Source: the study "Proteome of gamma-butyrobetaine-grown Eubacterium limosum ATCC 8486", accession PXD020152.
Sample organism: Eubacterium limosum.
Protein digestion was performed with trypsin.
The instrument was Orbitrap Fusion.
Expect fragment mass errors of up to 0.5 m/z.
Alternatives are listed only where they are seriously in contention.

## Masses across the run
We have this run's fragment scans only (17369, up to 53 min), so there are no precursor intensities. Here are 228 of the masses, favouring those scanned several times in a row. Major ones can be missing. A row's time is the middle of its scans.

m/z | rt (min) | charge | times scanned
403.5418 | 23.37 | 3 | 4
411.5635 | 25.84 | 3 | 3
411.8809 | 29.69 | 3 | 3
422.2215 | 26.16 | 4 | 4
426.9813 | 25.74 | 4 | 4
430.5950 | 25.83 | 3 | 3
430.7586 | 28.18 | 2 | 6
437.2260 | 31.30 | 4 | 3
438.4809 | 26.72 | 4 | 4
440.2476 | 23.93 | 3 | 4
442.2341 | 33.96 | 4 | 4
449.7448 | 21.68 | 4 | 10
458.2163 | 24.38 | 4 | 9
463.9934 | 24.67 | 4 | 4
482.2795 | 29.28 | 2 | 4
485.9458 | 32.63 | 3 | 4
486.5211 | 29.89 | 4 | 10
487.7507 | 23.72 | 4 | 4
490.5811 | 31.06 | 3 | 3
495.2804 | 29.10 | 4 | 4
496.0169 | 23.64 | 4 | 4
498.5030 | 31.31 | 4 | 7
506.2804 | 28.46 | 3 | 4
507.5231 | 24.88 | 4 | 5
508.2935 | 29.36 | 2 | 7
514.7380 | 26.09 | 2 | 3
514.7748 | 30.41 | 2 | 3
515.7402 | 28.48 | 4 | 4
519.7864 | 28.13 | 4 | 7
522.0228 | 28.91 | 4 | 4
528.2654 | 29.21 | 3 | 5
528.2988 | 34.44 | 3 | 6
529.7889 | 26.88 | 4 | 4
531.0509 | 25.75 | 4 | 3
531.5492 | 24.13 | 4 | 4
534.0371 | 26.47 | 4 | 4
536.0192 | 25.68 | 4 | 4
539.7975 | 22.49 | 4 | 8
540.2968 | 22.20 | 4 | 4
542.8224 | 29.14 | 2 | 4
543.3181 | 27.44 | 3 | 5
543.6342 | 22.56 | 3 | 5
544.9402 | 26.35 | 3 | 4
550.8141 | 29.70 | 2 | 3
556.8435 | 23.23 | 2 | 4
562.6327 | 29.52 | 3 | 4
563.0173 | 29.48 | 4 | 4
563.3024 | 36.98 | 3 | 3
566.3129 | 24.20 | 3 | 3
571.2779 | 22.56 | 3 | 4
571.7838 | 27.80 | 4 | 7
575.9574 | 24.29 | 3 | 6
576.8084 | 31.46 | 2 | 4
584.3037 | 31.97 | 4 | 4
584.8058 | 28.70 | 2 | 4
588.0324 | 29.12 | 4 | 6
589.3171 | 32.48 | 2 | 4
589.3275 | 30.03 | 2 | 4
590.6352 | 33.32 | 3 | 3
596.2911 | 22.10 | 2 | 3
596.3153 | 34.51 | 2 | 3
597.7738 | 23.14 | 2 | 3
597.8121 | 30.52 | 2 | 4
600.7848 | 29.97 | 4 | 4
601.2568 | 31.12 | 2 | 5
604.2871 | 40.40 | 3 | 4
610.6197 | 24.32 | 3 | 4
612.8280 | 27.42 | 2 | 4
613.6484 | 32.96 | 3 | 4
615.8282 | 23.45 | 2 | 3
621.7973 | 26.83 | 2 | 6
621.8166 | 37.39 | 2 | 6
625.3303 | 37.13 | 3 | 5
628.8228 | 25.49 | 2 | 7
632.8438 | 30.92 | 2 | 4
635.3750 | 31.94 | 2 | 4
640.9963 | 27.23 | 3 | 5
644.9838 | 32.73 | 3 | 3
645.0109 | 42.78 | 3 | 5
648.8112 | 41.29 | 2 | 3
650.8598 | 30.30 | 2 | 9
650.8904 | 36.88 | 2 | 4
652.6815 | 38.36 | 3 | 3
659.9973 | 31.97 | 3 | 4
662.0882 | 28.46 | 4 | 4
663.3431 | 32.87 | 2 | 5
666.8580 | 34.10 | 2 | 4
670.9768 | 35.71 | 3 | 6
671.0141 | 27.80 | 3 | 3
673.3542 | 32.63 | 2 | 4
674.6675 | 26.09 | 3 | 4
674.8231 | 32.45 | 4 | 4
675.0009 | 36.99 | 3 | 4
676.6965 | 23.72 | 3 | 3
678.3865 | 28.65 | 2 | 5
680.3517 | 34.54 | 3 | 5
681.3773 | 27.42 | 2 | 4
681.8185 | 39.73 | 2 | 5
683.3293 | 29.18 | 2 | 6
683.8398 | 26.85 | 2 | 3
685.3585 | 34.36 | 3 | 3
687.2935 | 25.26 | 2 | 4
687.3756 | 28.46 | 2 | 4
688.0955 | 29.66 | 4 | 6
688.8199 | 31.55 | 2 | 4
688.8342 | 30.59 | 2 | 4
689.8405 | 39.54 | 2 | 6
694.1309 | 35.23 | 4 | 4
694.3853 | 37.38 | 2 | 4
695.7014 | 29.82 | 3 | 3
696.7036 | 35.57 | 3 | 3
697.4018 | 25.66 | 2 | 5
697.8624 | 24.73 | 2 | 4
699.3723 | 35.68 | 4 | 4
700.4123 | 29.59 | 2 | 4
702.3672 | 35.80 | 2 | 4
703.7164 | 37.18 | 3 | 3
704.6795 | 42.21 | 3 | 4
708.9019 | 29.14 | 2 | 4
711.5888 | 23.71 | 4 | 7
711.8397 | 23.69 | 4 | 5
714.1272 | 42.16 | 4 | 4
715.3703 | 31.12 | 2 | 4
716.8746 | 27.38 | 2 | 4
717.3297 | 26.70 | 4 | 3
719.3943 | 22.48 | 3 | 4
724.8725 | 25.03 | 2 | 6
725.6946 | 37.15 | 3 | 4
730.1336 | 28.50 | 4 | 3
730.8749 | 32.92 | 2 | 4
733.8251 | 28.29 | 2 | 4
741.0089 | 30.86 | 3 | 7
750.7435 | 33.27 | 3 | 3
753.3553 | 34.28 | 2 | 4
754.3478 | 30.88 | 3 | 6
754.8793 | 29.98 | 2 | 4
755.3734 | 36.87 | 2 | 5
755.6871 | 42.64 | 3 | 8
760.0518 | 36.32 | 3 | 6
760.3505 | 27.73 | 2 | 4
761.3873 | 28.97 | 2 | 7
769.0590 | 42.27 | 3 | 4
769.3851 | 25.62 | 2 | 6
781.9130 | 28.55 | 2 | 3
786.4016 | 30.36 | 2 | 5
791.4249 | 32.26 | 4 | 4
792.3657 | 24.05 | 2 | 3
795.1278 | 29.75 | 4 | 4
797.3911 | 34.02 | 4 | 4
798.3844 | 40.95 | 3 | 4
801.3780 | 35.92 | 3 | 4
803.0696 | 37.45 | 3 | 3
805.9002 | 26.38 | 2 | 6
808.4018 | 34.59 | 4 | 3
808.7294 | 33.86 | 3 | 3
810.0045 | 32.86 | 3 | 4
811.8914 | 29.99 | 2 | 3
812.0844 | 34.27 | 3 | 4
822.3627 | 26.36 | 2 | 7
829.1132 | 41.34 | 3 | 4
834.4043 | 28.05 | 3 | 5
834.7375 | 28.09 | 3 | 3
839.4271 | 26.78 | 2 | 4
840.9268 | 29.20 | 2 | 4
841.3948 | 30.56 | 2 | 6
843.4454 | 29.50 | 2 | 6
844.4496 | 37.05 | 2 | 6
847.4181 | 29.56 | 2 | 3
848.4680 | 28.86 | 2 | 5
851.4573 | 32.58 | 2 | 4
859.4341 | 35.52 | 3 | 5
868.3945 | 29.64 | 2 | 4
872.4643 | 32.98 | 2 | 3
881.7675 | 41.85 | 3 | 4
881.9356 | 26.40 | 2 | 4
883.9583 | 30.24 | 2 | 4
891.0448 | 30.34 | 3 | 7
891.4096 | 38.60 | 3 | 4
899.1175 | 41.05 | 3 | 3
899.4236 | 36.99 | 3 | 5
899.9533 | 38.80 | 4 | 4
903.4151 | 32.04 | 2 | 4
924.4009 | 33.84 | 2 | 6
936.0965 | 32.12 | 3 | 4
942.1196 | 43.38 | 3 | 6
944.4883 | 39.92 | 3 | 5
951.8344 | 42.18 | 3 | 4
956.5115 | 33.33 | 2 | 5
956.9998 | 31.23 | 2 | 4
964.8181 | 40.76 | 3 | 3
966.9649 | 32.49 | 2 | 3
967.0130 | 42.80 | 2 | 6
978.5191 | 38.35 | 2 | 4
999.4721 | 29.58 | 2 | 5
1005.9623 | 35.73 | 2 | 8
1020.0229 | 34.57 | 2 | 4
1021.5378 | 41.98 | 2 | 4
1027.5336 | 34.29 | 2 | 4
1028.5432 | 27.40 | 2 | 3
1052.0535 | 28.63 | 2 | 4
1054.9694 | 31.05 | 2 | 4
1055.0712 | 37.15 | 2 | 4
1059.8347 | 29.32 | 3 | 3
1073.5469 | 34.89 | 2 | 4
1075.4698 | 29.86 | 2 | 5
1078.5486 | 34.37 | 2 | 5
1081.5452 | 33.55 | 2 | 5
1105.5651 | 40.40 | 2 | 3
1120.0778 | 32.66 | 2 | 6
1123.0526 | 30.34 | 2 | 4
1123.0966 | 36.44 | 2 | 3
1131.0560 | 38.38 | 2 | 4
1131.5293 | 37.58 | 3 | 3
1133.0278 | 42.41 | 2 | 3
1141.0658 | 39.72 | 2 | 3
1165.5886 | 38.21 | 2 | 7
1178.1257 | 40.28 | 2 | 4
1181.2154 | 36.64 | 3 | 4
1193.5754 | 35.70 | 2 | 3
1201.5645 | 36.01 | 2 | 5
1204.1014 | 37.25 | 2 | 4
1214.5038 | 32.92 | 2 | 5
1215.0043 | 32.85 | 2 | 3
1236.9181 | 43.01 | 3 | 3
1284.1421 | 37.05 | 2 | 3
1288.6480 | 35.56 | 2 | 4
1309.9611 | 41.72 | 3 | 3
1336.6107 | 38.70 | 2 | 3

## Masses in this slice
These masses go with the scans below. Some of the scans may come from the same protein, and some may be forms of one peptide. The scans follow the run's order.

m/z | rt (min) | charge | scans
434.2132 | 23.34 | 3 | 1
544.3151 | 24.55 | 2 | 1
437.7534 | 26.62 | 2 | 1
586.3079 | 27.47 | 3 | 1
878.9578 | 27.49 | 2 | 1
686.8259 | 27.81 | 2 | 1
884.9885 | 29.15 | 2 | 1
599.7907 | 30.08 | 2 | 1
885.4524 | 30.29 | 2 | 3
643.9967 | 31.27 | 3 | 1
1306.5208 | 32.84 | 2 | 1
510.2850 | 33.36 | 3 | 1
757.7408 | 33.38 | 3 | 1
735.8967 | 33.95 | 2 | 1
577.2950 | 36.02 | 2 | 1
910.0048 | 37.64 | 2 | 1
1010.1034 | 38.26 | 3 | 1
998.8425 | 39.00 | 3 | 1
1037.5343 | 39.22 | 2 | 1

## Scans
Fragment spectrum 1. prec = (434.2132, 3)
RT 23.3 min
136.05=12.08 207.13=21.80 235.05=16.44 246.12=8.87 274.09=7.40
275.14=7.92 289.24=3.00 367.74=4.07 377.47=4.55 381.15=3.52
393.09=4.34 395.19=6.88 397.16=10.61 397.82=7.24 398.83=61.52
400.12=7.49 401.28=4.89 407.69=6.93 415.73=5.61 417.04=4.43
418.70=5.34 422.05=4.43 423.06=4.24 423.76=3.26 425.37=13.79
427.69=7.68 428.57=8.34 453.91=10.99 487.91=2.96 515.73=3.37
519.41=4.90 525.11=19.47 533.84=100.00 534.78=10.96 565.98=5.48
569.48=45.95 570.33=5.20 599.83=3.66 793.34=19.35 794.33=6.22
Ranking:
1) YAC[Carbamidomethyl]IPEEYKK 99%
Protein: Glycogen synthase (glgA, A0AAC9QTK7)
Peak annotations: 275.14 y2 | 793.34 y6 | 397.16 y6 2+ | 453.91 y7 2+ | 533.84 y8 2+ | 569.48 y9 2+ | 235.05 b2 | 395.19 b3 | 367.74 b6 2+ | 207.13 a2 | 525.11 y8-H2O 2+ or y8-NH3 2+ | 428.57 prec-H2O 3+ | 136.05 imm(Y) | 794.33 y6 iso1

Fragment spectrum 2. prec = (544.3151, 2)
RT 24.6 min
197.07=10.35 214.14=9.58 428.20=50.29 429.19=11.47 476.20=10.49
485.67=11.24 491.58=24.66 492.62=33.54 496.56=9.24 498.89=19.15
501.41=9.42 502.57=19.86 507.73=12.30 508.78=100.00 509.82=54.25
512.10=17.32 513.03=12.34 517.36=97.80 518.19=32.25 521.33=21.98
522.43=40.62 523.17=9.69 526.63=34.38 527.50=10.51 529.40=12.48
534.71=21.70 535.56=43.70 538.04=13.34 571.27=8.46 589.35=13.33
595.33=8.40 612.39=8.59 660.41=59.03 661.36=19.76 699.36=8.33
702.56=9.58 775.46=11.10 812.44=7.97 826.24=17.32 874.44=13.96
Ranking:
1) GRVDALSLTR 99%
Protein: Ferredoxin (B2M23_08375, A0AAC9QTU0)
Peak annotations: 476.20 y4 | 589.35 y5 | 660.41 y6 | 775.46 y7 | 874.44 y8 | 214.14 b2 | 428.20 b4 | 612.39 b6 | 699.36 b7 | 812.44 b8 | 197.07 b2-NH3 | 595.33 b6-NH3 | 535.56 prec-H2O 2+ | 429.19 b4 iso1 | 661.36 y6 iso1

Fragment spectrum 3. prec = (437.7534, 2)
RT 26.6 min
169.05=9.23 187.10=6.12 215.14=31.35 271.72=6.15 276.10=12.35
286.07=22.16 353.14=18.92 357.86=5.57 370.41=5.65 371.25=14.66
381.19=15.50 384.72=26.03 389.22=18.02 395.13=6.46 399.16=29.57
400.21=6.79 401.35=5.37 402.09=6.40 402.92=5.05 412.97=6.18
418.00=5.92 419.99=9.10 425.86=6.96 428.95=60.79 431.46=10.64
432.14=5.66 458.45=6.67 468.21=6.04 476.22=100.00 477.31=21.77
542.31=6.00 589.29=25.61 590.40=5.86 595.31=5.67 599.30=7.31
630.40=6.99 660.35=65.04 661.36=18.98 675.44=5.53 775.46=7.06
Against scan 2, the neutral mass is about 213.12 Da lighter. The peaks in common include that scan's y4, y5, y6 and y7. Moved by the same mass: that scan's b4 to 215.14 (b2 here), b6 to 399.16 (b4 here), b8 to 599.30 (b6 here).
Ranking:
1) VDALSLTR 99%
Protein: Ferredoxin (B2M23_08375, A0AAC9QTU0)
Peak annotations: 276.10 y2 | 389.22 y3 | 476.22 y4 | 589.29 y5 | 660.35 y6 | 775.46 y7 | 215.14 b2 | 286.07 b3 | 399.16 b4 | 599.30 b6 | 381.19 b4-H2O | 468.21 b5-H2O | 187.10 a2 | 371.25 y3-H2O or a4 | 428.95 prec-H2O 2+ | 400.21 b4 iso1 | 477.31 y4 iso1 | 590.40 y5 iso1 | 661.36 y6 iso1

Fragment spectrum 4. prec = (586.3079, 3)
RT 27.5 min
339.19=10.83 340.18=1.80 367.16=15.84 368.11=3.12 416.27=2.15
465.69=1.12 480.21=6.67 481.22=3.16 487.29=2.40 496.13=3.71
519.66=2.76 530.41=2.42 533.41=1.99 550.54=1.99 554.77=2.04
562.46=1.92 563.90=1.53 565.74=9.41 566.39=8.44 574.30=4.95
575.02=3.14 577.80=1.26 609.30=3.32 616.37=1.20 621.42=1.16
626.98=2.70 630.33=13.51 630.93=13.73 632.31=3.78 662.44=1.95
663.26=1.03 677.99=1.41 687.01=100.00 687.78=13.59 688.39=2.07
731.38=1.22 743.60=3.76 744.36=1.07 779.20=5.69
Ranking:
1) EAAILEAEADKEAQIR 99%
Protein: Peptidase (B2M23_19685, A0A1H0P1M8)
Peak annotations: 416.27 y3 | 487.29 y4 | 530.41 y9 2+ | 565.74 y10 2+ | 630.33 y11 2+ | 687.01 y12 2+ | 743.60 y13 2+ | 779.20 y14 2+ | 367.16 b4-H2O | 480.21 b5-H2O | 609.30 b6-H2O | 368.11 b4-H2O iso1

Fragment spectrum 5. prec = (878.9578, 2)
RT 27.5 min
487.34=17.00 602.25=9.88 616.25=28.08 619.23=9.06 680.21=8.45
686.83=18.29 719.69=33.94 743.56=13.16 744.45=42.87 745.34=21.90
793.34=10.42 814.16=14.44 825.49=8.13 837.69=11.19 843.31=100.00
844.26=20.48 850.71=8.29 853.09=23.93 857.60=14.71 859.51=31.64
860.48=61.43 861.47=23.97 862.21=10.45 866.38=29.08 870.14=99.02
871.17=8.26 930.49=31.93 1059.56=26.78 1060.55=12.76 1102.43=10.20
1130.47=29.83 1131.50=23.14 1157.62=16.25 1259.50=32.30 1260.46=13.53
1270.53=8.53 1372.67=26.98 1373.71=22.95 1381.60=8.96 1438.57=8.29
The same neutral mass as scan 4, in a different charge state and at about the same time. Shared peaks include that scan's y4, y12 2+ and y13 2+.
Ranking:
1) EAAILEAEADKEAQIR 99%
Protein: Peptidase (B2M23_19685, A0A1H0P1M8)
Peak annotations: 487.34 y4 | 616.25 y5 | 744.45 y6 | 859.51 y7 | 930.49 y8 | 1059.56 y9 | 1130.47 y10 | 1259.50 y11 | 1372.67 y12 | 686.83 y12 2+ | 743.56 y13 2+ | 1270.53 b12 | 680.21 b7-H2O | 870.14 prec-H2O 2+ | 745.34 y6 iso1 | 1060.55 y9 iso1 | 1131.50 y10 iso1 | 1260.46 y11 iso1 | 1373.71 y12 iso1

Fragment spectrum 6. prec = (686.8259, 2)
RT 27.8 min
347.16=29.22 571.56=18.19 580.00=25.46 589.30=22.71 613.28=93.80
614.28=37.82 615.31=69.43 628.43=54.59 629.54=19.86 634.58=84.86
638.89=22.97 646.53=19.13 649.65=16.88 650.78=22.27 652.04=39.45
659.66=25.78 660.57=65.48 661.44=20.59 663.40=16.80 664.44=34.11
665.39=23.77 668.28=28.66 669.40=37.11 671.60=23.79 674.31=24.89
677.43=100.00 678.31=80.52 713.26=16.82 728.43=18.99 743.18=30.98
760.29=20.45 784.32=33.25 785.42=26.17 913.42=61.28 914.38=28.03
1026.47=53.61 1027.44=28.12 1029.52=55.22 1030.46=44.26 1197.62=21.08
Ranking:
1) C[Carbamidomethyl]WLEGNPQNRV 99%
Protein: Hydroxyacid dehydrogenase (B2M23_10585, A0AAC9W3D9)
Peak annotations: 613.28 y5 | 784.32 y7 | 913.42 y8 | 1026.47 y9 | 347.16 b2 | 589.30 b4 | 760.29 b6 | 628.43 b10 2+ | 743.18 b6-NH3 | 677.43 prec-H2O 2+ | 614.28 y5 iso1 | 914.38 y8 iso1 | 1027.44 y9 iso1

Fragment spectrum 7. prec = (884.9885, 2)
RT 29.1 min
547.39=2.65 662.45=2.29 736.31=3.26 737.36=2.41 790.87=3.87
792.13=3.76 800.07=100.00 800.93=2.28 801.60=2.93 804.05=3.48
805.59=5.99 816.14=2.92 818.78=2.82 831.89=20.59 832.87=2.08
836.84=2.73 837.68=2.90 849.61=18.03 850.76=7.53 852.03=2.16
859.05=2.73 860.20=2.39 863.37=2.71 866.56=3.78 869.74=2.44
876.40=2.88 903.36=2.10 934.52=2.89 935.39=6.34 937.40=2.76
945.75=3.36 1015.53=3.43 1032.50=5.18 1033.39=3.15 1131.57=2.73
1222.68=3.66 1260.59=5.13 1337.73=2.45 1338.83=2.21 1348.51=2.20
Ranking:
1) AVPGAIEEVKIDDATLK 95%
Protein: Ferredoxin (B2M23_08375, A0AAC9QTU0)
Peak annotations: 547.39 y5 | 662.45 y6 | 1131.57 y10 | 1260.59 y11 | 800.07 y15 2+ | 849.61 y16 2+ | 866.56 b9 | 1222.68 b12 | 1337.73 b13 | 1338.83 b13 iso1

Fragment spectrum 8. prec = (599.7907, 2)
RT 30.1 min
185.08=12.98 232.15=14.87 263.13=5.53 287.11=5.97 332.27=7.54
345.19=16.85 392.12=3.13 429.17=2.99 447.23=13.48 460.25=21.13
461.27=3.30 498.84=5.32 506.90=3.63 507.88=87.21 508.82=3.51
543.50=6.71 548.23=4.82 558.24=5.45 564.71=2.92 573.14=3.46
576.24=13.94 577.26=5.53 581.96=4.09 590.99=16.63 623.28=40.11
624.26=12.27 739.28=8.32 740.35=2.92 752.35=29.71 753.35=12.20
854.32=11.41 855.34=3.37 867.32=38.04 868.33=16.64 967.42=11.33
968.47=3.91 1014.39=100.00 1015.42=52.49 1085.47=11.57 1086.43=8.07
Ranking:
1) IAFDEYDIGR 99%
Protein: Ferredoxin (B2M23_08375, A0AAC9QTU0)
Peak annotations: 232.15 y2 | 345.19 y3 | 460.25 y4 | 623.28 y5 | 752.35 y6 | 867.32 y7 | 1014.39 y8 | 507.88 y8 2+ | 1085.47 y9 | 543.50 y9 2+ | 185.08 b2 | 332.27 b3 | 447.23 b4 | 576.24 b5 | 739.28 b6 | 854.32 b7 | 967.42 b8 | 498.84 y8-H2O 2+ | 429.17 b4-H2O | 558.24 b5-H2O | 548.23 a5 | 590.99 prec-H2O 2+ | 461.27 y4 iso1 | 577.26 b5 iso1 | 624.26 y5 iso1 | 740.35 b6 iso1 | 753.35 y6 iso1 | 855.34 b7 iso1 | 868.33 y7 iso1 | 968.47 b8 iso1 | 1015.42 y8 iso1 | 1086.43 y9 iso1

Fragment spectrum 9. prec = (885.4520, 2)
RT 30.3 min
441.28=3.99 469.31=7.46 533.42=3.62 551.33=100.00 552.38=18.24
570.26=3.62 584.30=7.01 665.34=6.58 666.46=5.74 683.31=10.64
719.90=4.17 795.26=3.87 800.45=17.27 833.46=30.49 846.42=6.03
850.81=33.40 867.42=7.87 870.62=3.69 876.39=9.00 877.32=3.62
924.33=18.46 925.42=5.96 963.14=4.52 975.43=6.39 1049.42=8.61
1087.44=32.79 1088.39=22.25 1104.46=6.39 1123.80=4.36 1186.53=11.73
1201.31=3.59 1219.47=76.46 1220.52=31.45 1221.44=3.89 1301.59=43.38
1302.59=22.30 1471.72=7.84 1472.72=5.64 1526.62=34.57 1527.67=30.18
Ranking:
1) VAGAGIDVYEEDPPLPK 99%
Protein: Hydroxyacid dehydrogenase (B2M23_10585, A0AAC9W3D9)
Peak annotations: 551.33 y5 | 795.26 y7 | 924.33 y8 | 1087.44 y9 | 1186.53 y10 | 1301.59 y11 | 1471.72 y13 | 800.45 y15 2+ | 469.31 b6 | 584.30 b7 | 683.31 b8 | 846.42 b9 | 975.43 b10 | 1104.46 b11 | 1219.47 b12 | 1526.62 b15 | 533.42 y5-H2O | 665.34 b8-H2O | 441.28 a6 | 876.39 prec-H2O 2+ | 552.38 y5 iso1 | 925.42 y8 iso1 | 1088.39 y9 iso1 | 1220.52 b12 iso1 | 1302.59 y11 iso1 | 1472.72 y13 iso1 | 1527.67 b15 iso1

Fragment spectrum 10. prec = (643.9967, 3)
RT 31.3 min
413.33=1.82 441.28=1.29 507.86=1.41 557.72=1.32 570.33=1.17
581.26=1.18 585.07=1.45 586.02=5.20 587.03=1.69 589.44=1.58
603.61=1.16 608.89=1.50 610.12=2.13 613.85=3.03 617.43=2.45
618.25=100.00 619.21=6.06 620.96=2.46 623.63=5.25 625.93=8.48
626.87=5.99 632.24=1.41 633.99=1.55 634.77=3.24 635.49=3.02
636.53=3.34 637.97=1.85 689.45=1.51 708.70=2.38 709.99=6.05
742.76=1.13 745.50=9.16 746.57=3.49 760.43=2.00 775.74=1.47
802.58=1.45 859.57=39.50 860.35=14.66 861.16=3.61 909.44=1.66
Ranking:
1) LVDIAFTGVDHVDVAAC[Carbamidomethyl]K 99%
Protein: Hydroxyacid dehydrogenase (B2M23_10585, A0AAC9W3D9)
Peak annotations: 586.02 y11 2+ | 636.53 y12 2+ | 709.99 y13 2+ | 745.50 y14 2+ | 859.57 y16 2+

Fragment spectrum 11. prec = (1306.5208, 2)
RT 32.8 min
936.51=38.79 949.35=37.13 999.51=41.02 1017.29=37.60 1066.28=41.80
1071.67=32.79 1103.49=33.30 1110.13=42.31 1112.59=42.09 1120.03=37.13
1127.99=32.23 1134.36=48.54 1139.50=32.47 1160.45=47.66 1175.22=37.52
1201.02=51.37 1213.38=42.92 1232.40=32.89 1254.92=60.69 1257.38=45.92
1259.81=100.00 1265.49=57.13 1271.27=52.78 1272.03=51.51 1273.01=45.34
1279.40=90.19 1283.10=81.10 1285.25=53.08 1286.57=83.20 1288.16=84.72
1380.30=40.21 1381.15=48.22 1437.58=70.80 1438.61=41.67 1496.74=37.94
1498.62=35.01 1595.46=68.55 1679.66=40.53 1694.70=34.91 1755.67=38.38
Ranking:
1) DFMMTC[Carbamidomethyl]AC[Carbamidomethyl]SAGPAFEGGEISC[Carbamidomethyl]GTR 90%
Protein: Ferredoxin (B2M23_08375, A0AAC9QTU0)
Peak annotations: 1380.30 y13 | 1437.58 y14 | 1595.46 y16 | 1755.67 y17 | 1017.29 b8 | 1175.22 b10 | 1232.40 b11 | 1438.61 y14 iso1

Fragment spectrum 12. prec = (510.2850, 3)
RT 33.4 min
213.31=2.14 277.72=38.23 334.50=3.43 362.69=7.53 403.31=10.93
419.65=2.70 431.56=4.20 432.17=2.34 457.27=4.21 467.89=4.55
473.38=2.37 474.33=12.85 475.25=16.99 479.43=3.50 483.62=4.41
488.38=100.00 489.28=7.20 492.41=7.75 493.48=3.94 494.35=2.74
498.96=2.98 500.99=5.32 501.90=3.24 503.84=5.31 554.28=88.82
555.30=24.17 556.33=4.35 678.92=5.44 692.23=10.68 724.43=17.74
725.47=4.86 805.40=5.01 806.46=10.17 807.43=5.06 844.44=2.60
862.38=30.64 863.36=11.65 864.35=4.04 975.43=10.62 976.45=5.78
Ranking:
1) TALQDYLGLPVNPK 99%
Protein: Glycogen synthase (glgA, A0AAC9QTK7)
Peak annotations: 457.27 y4 | 554.28 y5 | 277.72 y5 2+ | 724.43 y7 | 362.69 y7 2+ | 500.99 y9 2+ | 678.92 y12 2+ | 692.23 b6 | 805.40 b7 | 403.31 b7 2+ | 862.38 b8 | 975.43 b9 | 488.38 b9 2+ | 844.44 b8-H2O | 555.30 y5 iso1 | 725.47 y7 iso1 | 863.36 b8 iso1 | 976.45 b9 iso1

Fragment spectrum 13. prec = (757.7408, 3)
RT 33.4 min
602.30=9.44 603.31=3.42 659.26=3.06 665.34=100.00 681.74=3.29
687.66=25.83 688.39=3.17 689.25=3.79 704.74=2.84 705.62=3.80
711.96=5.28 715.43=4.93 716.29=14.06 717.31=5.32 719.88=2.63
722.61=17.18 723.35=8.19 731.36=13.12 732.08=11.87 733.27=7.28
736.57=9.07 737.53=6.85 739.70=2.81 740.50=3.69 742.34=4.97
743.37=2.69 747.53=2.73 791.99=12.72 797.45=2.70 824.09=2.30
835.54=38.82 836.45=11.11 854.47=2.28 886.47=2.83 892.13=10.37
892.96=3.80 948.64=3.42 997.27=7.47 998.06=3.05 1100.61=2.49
Ranking:
1) DYPLLSAPNTVLTPHVAYATK 90%
Protein: Hydroxyacid dehydrogenase (B2M23_10585, A0AAC9W3D9)
Peak annotations: 886.47 y8 | 1100.61 y10 | 791.99 y15 2+ | 835.54 y16 2+ | 892.13 y17 2+ | 948.64 y18 2+ | 997.27 y19 2+ | 665.34 y19 3+ | 602.30 b5 | 689.25 b6 | 603.31 b5 iso1

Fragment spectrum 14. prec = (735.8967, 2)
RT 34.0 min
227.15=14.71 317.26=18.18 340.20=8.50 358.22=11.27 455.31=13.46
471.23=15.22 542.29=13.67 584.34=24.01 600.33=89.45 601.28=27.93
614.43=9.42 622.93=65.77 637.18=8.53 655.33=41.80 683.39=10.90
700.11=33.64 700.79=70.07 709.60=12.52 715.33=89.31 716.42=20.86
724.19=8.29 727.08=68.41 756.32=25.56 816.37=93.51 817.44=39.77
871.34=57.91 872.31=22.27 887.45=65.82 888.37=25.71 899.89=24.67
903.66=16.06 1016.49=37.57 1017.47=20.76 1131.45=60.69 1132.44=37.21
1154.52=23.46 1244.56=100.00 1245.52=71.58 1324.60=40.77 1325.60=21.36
Ranking:
1) IILDEATDPWGIK 99%
Protein: Peptidase (B2M23_19685, A0A1H0P1M8)
Peak annotations: 317.26 y3 | 600.33 y5 | 715.33 y6 | 358.22 y6 2+ | 816.37 y7 | 887.45 y8 | 1016.49 y9 | 1131.45 y10 | 1244.56 y11 | 622.93 y11 2+ | 227.15 b2 | 340.20 b3 | 455.31 b4 | 584.34 b5 | 655.33 b6 | 756.32 b7 | 871.34 b8 | 1154.52 b10 | 1324.60 b12 | 727.08 prec-H2O 2+ | 601.28 y5 iso1 | 716.42 y6 iso1 | 817.44 y7 iso1 | 872.31 b8 iso1 | 888.37 y8 iso1 | 1017.47 y9 iso1 | 1132.44 y10 iso1 | 1245.52 y11 iso1 | 1325.60 b12 iso1

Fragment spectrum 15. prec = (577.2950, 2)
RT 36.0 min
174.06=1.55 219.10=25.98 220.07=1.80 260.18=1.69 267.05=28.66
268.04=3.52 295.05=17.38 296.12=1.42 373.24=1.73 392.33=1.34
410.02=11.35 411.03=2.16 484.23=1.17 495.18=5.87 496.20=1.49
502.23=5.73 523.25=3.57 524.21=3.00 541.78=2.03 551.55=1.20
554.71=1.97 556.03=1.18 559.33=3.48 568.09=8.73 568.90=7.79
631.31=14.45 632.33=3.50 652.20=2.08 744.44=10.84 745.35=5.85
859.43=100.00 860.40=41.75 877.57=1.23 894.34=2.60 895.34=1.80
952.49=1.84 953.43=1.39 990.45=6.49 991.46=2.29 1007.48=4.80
Ranking:
1) YMDLEELLK 99%
Protein: Hydroxyacid dehydrogenase (B2M23_10585, A0AAC9W3D9)
Peak annotations: 260.18 y2 | 373.24 y3 | 502.23 y4 | 631.31 y5 | 744.44 y6 | 859.43 y7 | 990.45 y8 | 295.05 b2 | 410.02 b3 | 523.25 b4 | 652.20 b5 | 894.34 b7 | 1007.48 b8 | 484.23 y4-H2O | 267.05 a2 | 495.18 a4 | 568.09 prec-H2O 2+ | 411.03 b3 iso1 | 632.33 y5 iso1 | 745.35 y6 iso1 | 860.40 y7 iso1 | 895.34 b7 iso1 | 991.46 y8 iso1

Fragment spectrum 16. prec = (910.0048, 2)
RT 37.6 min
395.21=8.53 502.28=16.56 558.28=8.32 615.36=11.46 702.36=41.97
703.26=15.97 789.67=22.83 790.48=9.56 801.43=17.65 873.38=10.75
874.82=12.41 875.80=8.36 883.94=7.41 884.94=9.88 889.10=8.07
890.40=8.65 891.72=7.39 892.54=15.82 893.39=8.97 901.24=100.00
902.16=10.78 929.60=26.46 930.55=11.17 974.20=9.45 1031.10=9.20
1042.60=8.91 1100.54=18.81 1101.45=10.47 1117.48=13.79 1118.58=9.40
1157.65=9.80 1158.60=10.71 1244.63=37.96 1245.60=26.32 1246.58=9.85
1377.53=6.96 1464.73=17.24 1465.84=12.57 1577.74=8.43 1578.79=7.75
Ranking:
1) QILGYSDIQVSLDVLR 99%
Protein: Ferredoxin (B2M23_08375, A0AAC9QTU0)
Peak annotations: 502.28 y4 | 615.36 y5 | 702.36 y6 | 801.43 y7 | 929.60 y8 | 1042.60 y9 | 1157.65 y10 | 1244.63 y11 | 1464.73 y13 | 1577.74 y14 | 789.67 y14 2+ | 890.40 b8 | 1117.48 b10 | 395.21 b4-NH3 | 558.28 b5-NH3 | 873.38 b8-NH3 | 1100.54 b10-NH3 | 901.24 prec-H2O 2+ | 703.26 y6 iso1 | 930.55 y8 iso1 | 1101.45 b10-NH3 iso1 | 1118.58 b10 iso1 | 1245.60 y11 iso1 | 1465.84 y13 iso1 | 1578.79 y14 iso1

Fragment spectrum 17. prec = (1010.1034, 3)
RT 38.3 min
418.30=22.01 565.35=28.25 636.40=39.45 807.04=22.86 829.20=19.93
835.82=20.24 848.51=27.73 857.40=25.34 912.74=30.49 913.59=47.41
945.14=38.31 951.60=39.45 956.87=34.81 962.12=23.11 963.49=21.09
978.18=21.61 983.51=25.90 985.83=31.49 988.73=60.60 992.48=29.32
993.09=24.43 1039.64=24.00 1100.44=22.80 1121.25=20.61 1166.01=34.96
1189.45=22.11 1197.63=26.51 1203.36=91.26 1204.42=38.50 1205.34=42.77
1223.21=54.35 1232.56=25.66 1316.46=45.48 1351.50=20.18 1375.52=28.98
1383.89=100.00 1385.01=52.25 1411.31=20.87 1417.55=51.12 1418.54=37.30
Ranking: no reliable match

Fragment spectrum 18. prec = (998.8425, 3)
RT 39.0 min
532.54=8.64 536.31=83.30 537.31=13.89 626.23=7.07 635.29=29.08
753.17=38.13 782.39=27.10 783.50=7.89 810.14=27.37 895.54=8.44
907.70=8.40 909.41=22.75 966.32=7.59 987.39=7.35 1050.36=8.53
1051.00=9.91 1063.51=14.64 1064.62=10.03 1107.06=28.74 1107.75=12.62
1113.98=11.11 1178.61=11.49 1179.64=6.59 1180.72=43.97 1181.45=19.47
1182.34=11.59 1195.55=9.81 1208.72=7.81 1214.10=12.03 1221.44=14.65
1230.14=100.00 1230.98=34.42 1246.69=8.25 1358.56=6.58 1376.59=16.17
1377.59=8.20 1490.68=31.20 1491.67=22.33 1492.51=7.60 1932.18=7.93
Ranking:
1) TVGILN[Deamidated]GIDETVYNPQTDPALFVPYTR 65%
2) something else 35%
Protein: Glycogen synthase (glgA, A0AAC9QTK7), if the peptide is right
Peak annotations: 536.31 y4 | 635.29 y5 | 782.39 y6 | 895.54 y7 | 1063.51 y9 | 532.54 y9 2+ | 1178.61 y10 | 753.17 y13 2+ | 810.14 y14 2+ | 1113.98 y19 2+ | 1376.59 b13 | 1490.68 b14 | 909.41 b17 2+ | 1051.00 b20 2+ | 1107.06 b21 2+ | 1180.72 b22 2+ | 1230.14 b23 2+ | 1195.55 b12-H2O | 1358.56 b13-H2O | 537.31 y4 iso1 | 783.50 y6 iso1 | 1064.62 y9 iso1 | 1179.64 y10 iso1 | 1377.59 b13 iso1 | 1491.67 b14 iso1

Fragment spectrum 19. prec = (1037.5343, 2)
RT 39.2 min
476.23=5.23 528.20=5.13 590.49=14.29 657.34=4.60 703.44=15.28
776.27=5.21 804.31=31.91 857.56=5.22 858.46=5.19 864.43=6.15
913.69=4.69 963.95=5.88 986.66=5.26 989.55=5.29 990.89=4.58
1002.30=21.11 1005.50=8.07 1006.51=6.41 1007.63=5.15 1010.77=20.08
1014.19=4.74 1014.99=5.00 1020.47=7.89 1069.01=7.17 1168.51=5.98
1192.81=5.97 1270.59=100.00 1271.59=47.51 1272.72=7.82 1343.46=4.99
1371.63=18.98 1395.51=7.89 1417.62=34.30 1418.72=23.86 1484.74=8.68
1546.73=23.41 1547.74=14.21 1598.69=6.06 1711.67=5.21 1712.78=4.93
Ranking:
1) ALDEVEFPDELIINLDTK 90%
Protein: Phosphatase (B2M23_08335, A0AAC9W315)
Peak annotations: 476.23 y4 | 703.44 y6 | 1270.59 y11 | 1417.62 y12 | 1546.73 y13 | 1002.30 y17 2+ | 528.20 b5 | 657.34 b6 | 804.31 b7 | 1371.63 b12 | 1484.74 b13 | 1598.69 b14 | 776.27 a7 | 1271.59 y11 iso1 | 1418.72 y12 iso1 | 1547.74 y13 iso1

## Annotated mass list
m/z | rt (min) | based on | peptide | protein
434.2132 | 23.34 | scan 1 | YAC[Carbamidomethyl]IPEEYKK | glgA
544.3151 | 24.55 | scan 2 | GRVDALSLTR | Ferredoxin (A0AAC9QTU0)
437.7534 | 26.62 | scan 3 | VDALSLTR | Ferredoxin (A0AAC9QTU0)
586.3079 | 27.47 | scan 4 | EAAILEAEADKEAQIR | Peptidase (A0A1H0P1M8)
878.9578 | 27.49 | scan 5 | EAAILEAEADKEAQIR | Peptidase (A0A1H0P1M8)
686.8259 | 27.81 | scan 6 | C[Carbamidomethyl]WLEGNPQNRV | Hydroxyacid dehydrogenase (A0AAC9W3D9)
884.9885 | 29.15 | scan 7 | AVPGAIEEVKIDDATLK | Ferredoxin (A0AAC9QTU0)
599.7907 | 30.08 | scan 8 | IAFDEYDIGR | Ferredoxin (A0AAC9QTU0)
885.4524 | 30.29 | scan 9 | VAGAGIDVYEEDPPLPK | Hydroxyacid dehydrogenase (A0AAC9W3D9)
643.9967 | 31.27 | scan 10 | LVDIAFTGVDHVDVAAC[Carbamidomethyl]K | Hydroxyacid dehydrogenase (A0AAC9W3D9)
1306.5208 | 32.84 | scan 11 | DFMMTC[Carbamidomethyl]AC[Carbamidomethyl]SAGPAFEGGEISC[Carbamidomethyl]GTR | Ferredoxin (A0AAC9QTU0)
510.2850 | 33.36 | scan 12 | TALQDYLGLPVNPK | glgA
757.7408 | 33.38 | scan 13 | DYPLLSAPNTVLTPHVAYATK | Hydroxyacid dehydrogenase (A0AAC9W3D9)
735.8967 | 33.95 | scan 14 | IILDEATDPWGIK | Peptidase (A0A1H0P1M8)
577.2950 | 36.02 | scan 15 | YMDLEELLK | Hydroxyacid dehydrogenase (A0AAC9W3D9)
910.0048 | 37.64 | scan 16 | QILGYSDIQVSLDVLR | Ferredoxin (A0AAC9QTU0)
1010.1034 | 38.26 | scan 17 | unknown | -
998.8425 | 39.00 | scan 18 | TVGILN[Deamidated]GIDETVYNPQTDPALFVPYTR (uncertain) | glgA, if the peptide is right
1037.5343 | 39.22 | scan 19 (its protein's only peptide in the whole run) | ALDEVEFPDELIINLDTK | Phosphatase (A0AAC9W315) (rests on one peptide)

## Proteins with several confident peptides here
- Scans 1 and 12: 2 peptides of Glycogen synthase (glgA, A0AAC9QTK7). These scans cover residues 47-56 and 276-289 of its 477 residues. Scan 18 may belong here too.
- Scans 2, 3, 7, 8, 11 and 16: 6 peptides of Ferredoxin (B2M23_08375, A0AAC9QTU0). These scans cover residues 55-64, 160-175, 398-438 and 485-494 of its 641 residues.
- Scans 4, 5 and 14: 2 peptides of Peptidase (B2M23_19685, A0A1H0P1M8). These scans cover residues 142-154 and 217-232 of its 317 residues.
- Scans 6, 9, 10, 13 and 15: 5 peptides of Hydroxyacid dehydrogenase (B2M23_10585, A0AAC9W3D9). These scans cover residues 73-90, 189-197, 253-290 and 306-316 of its 316 residues.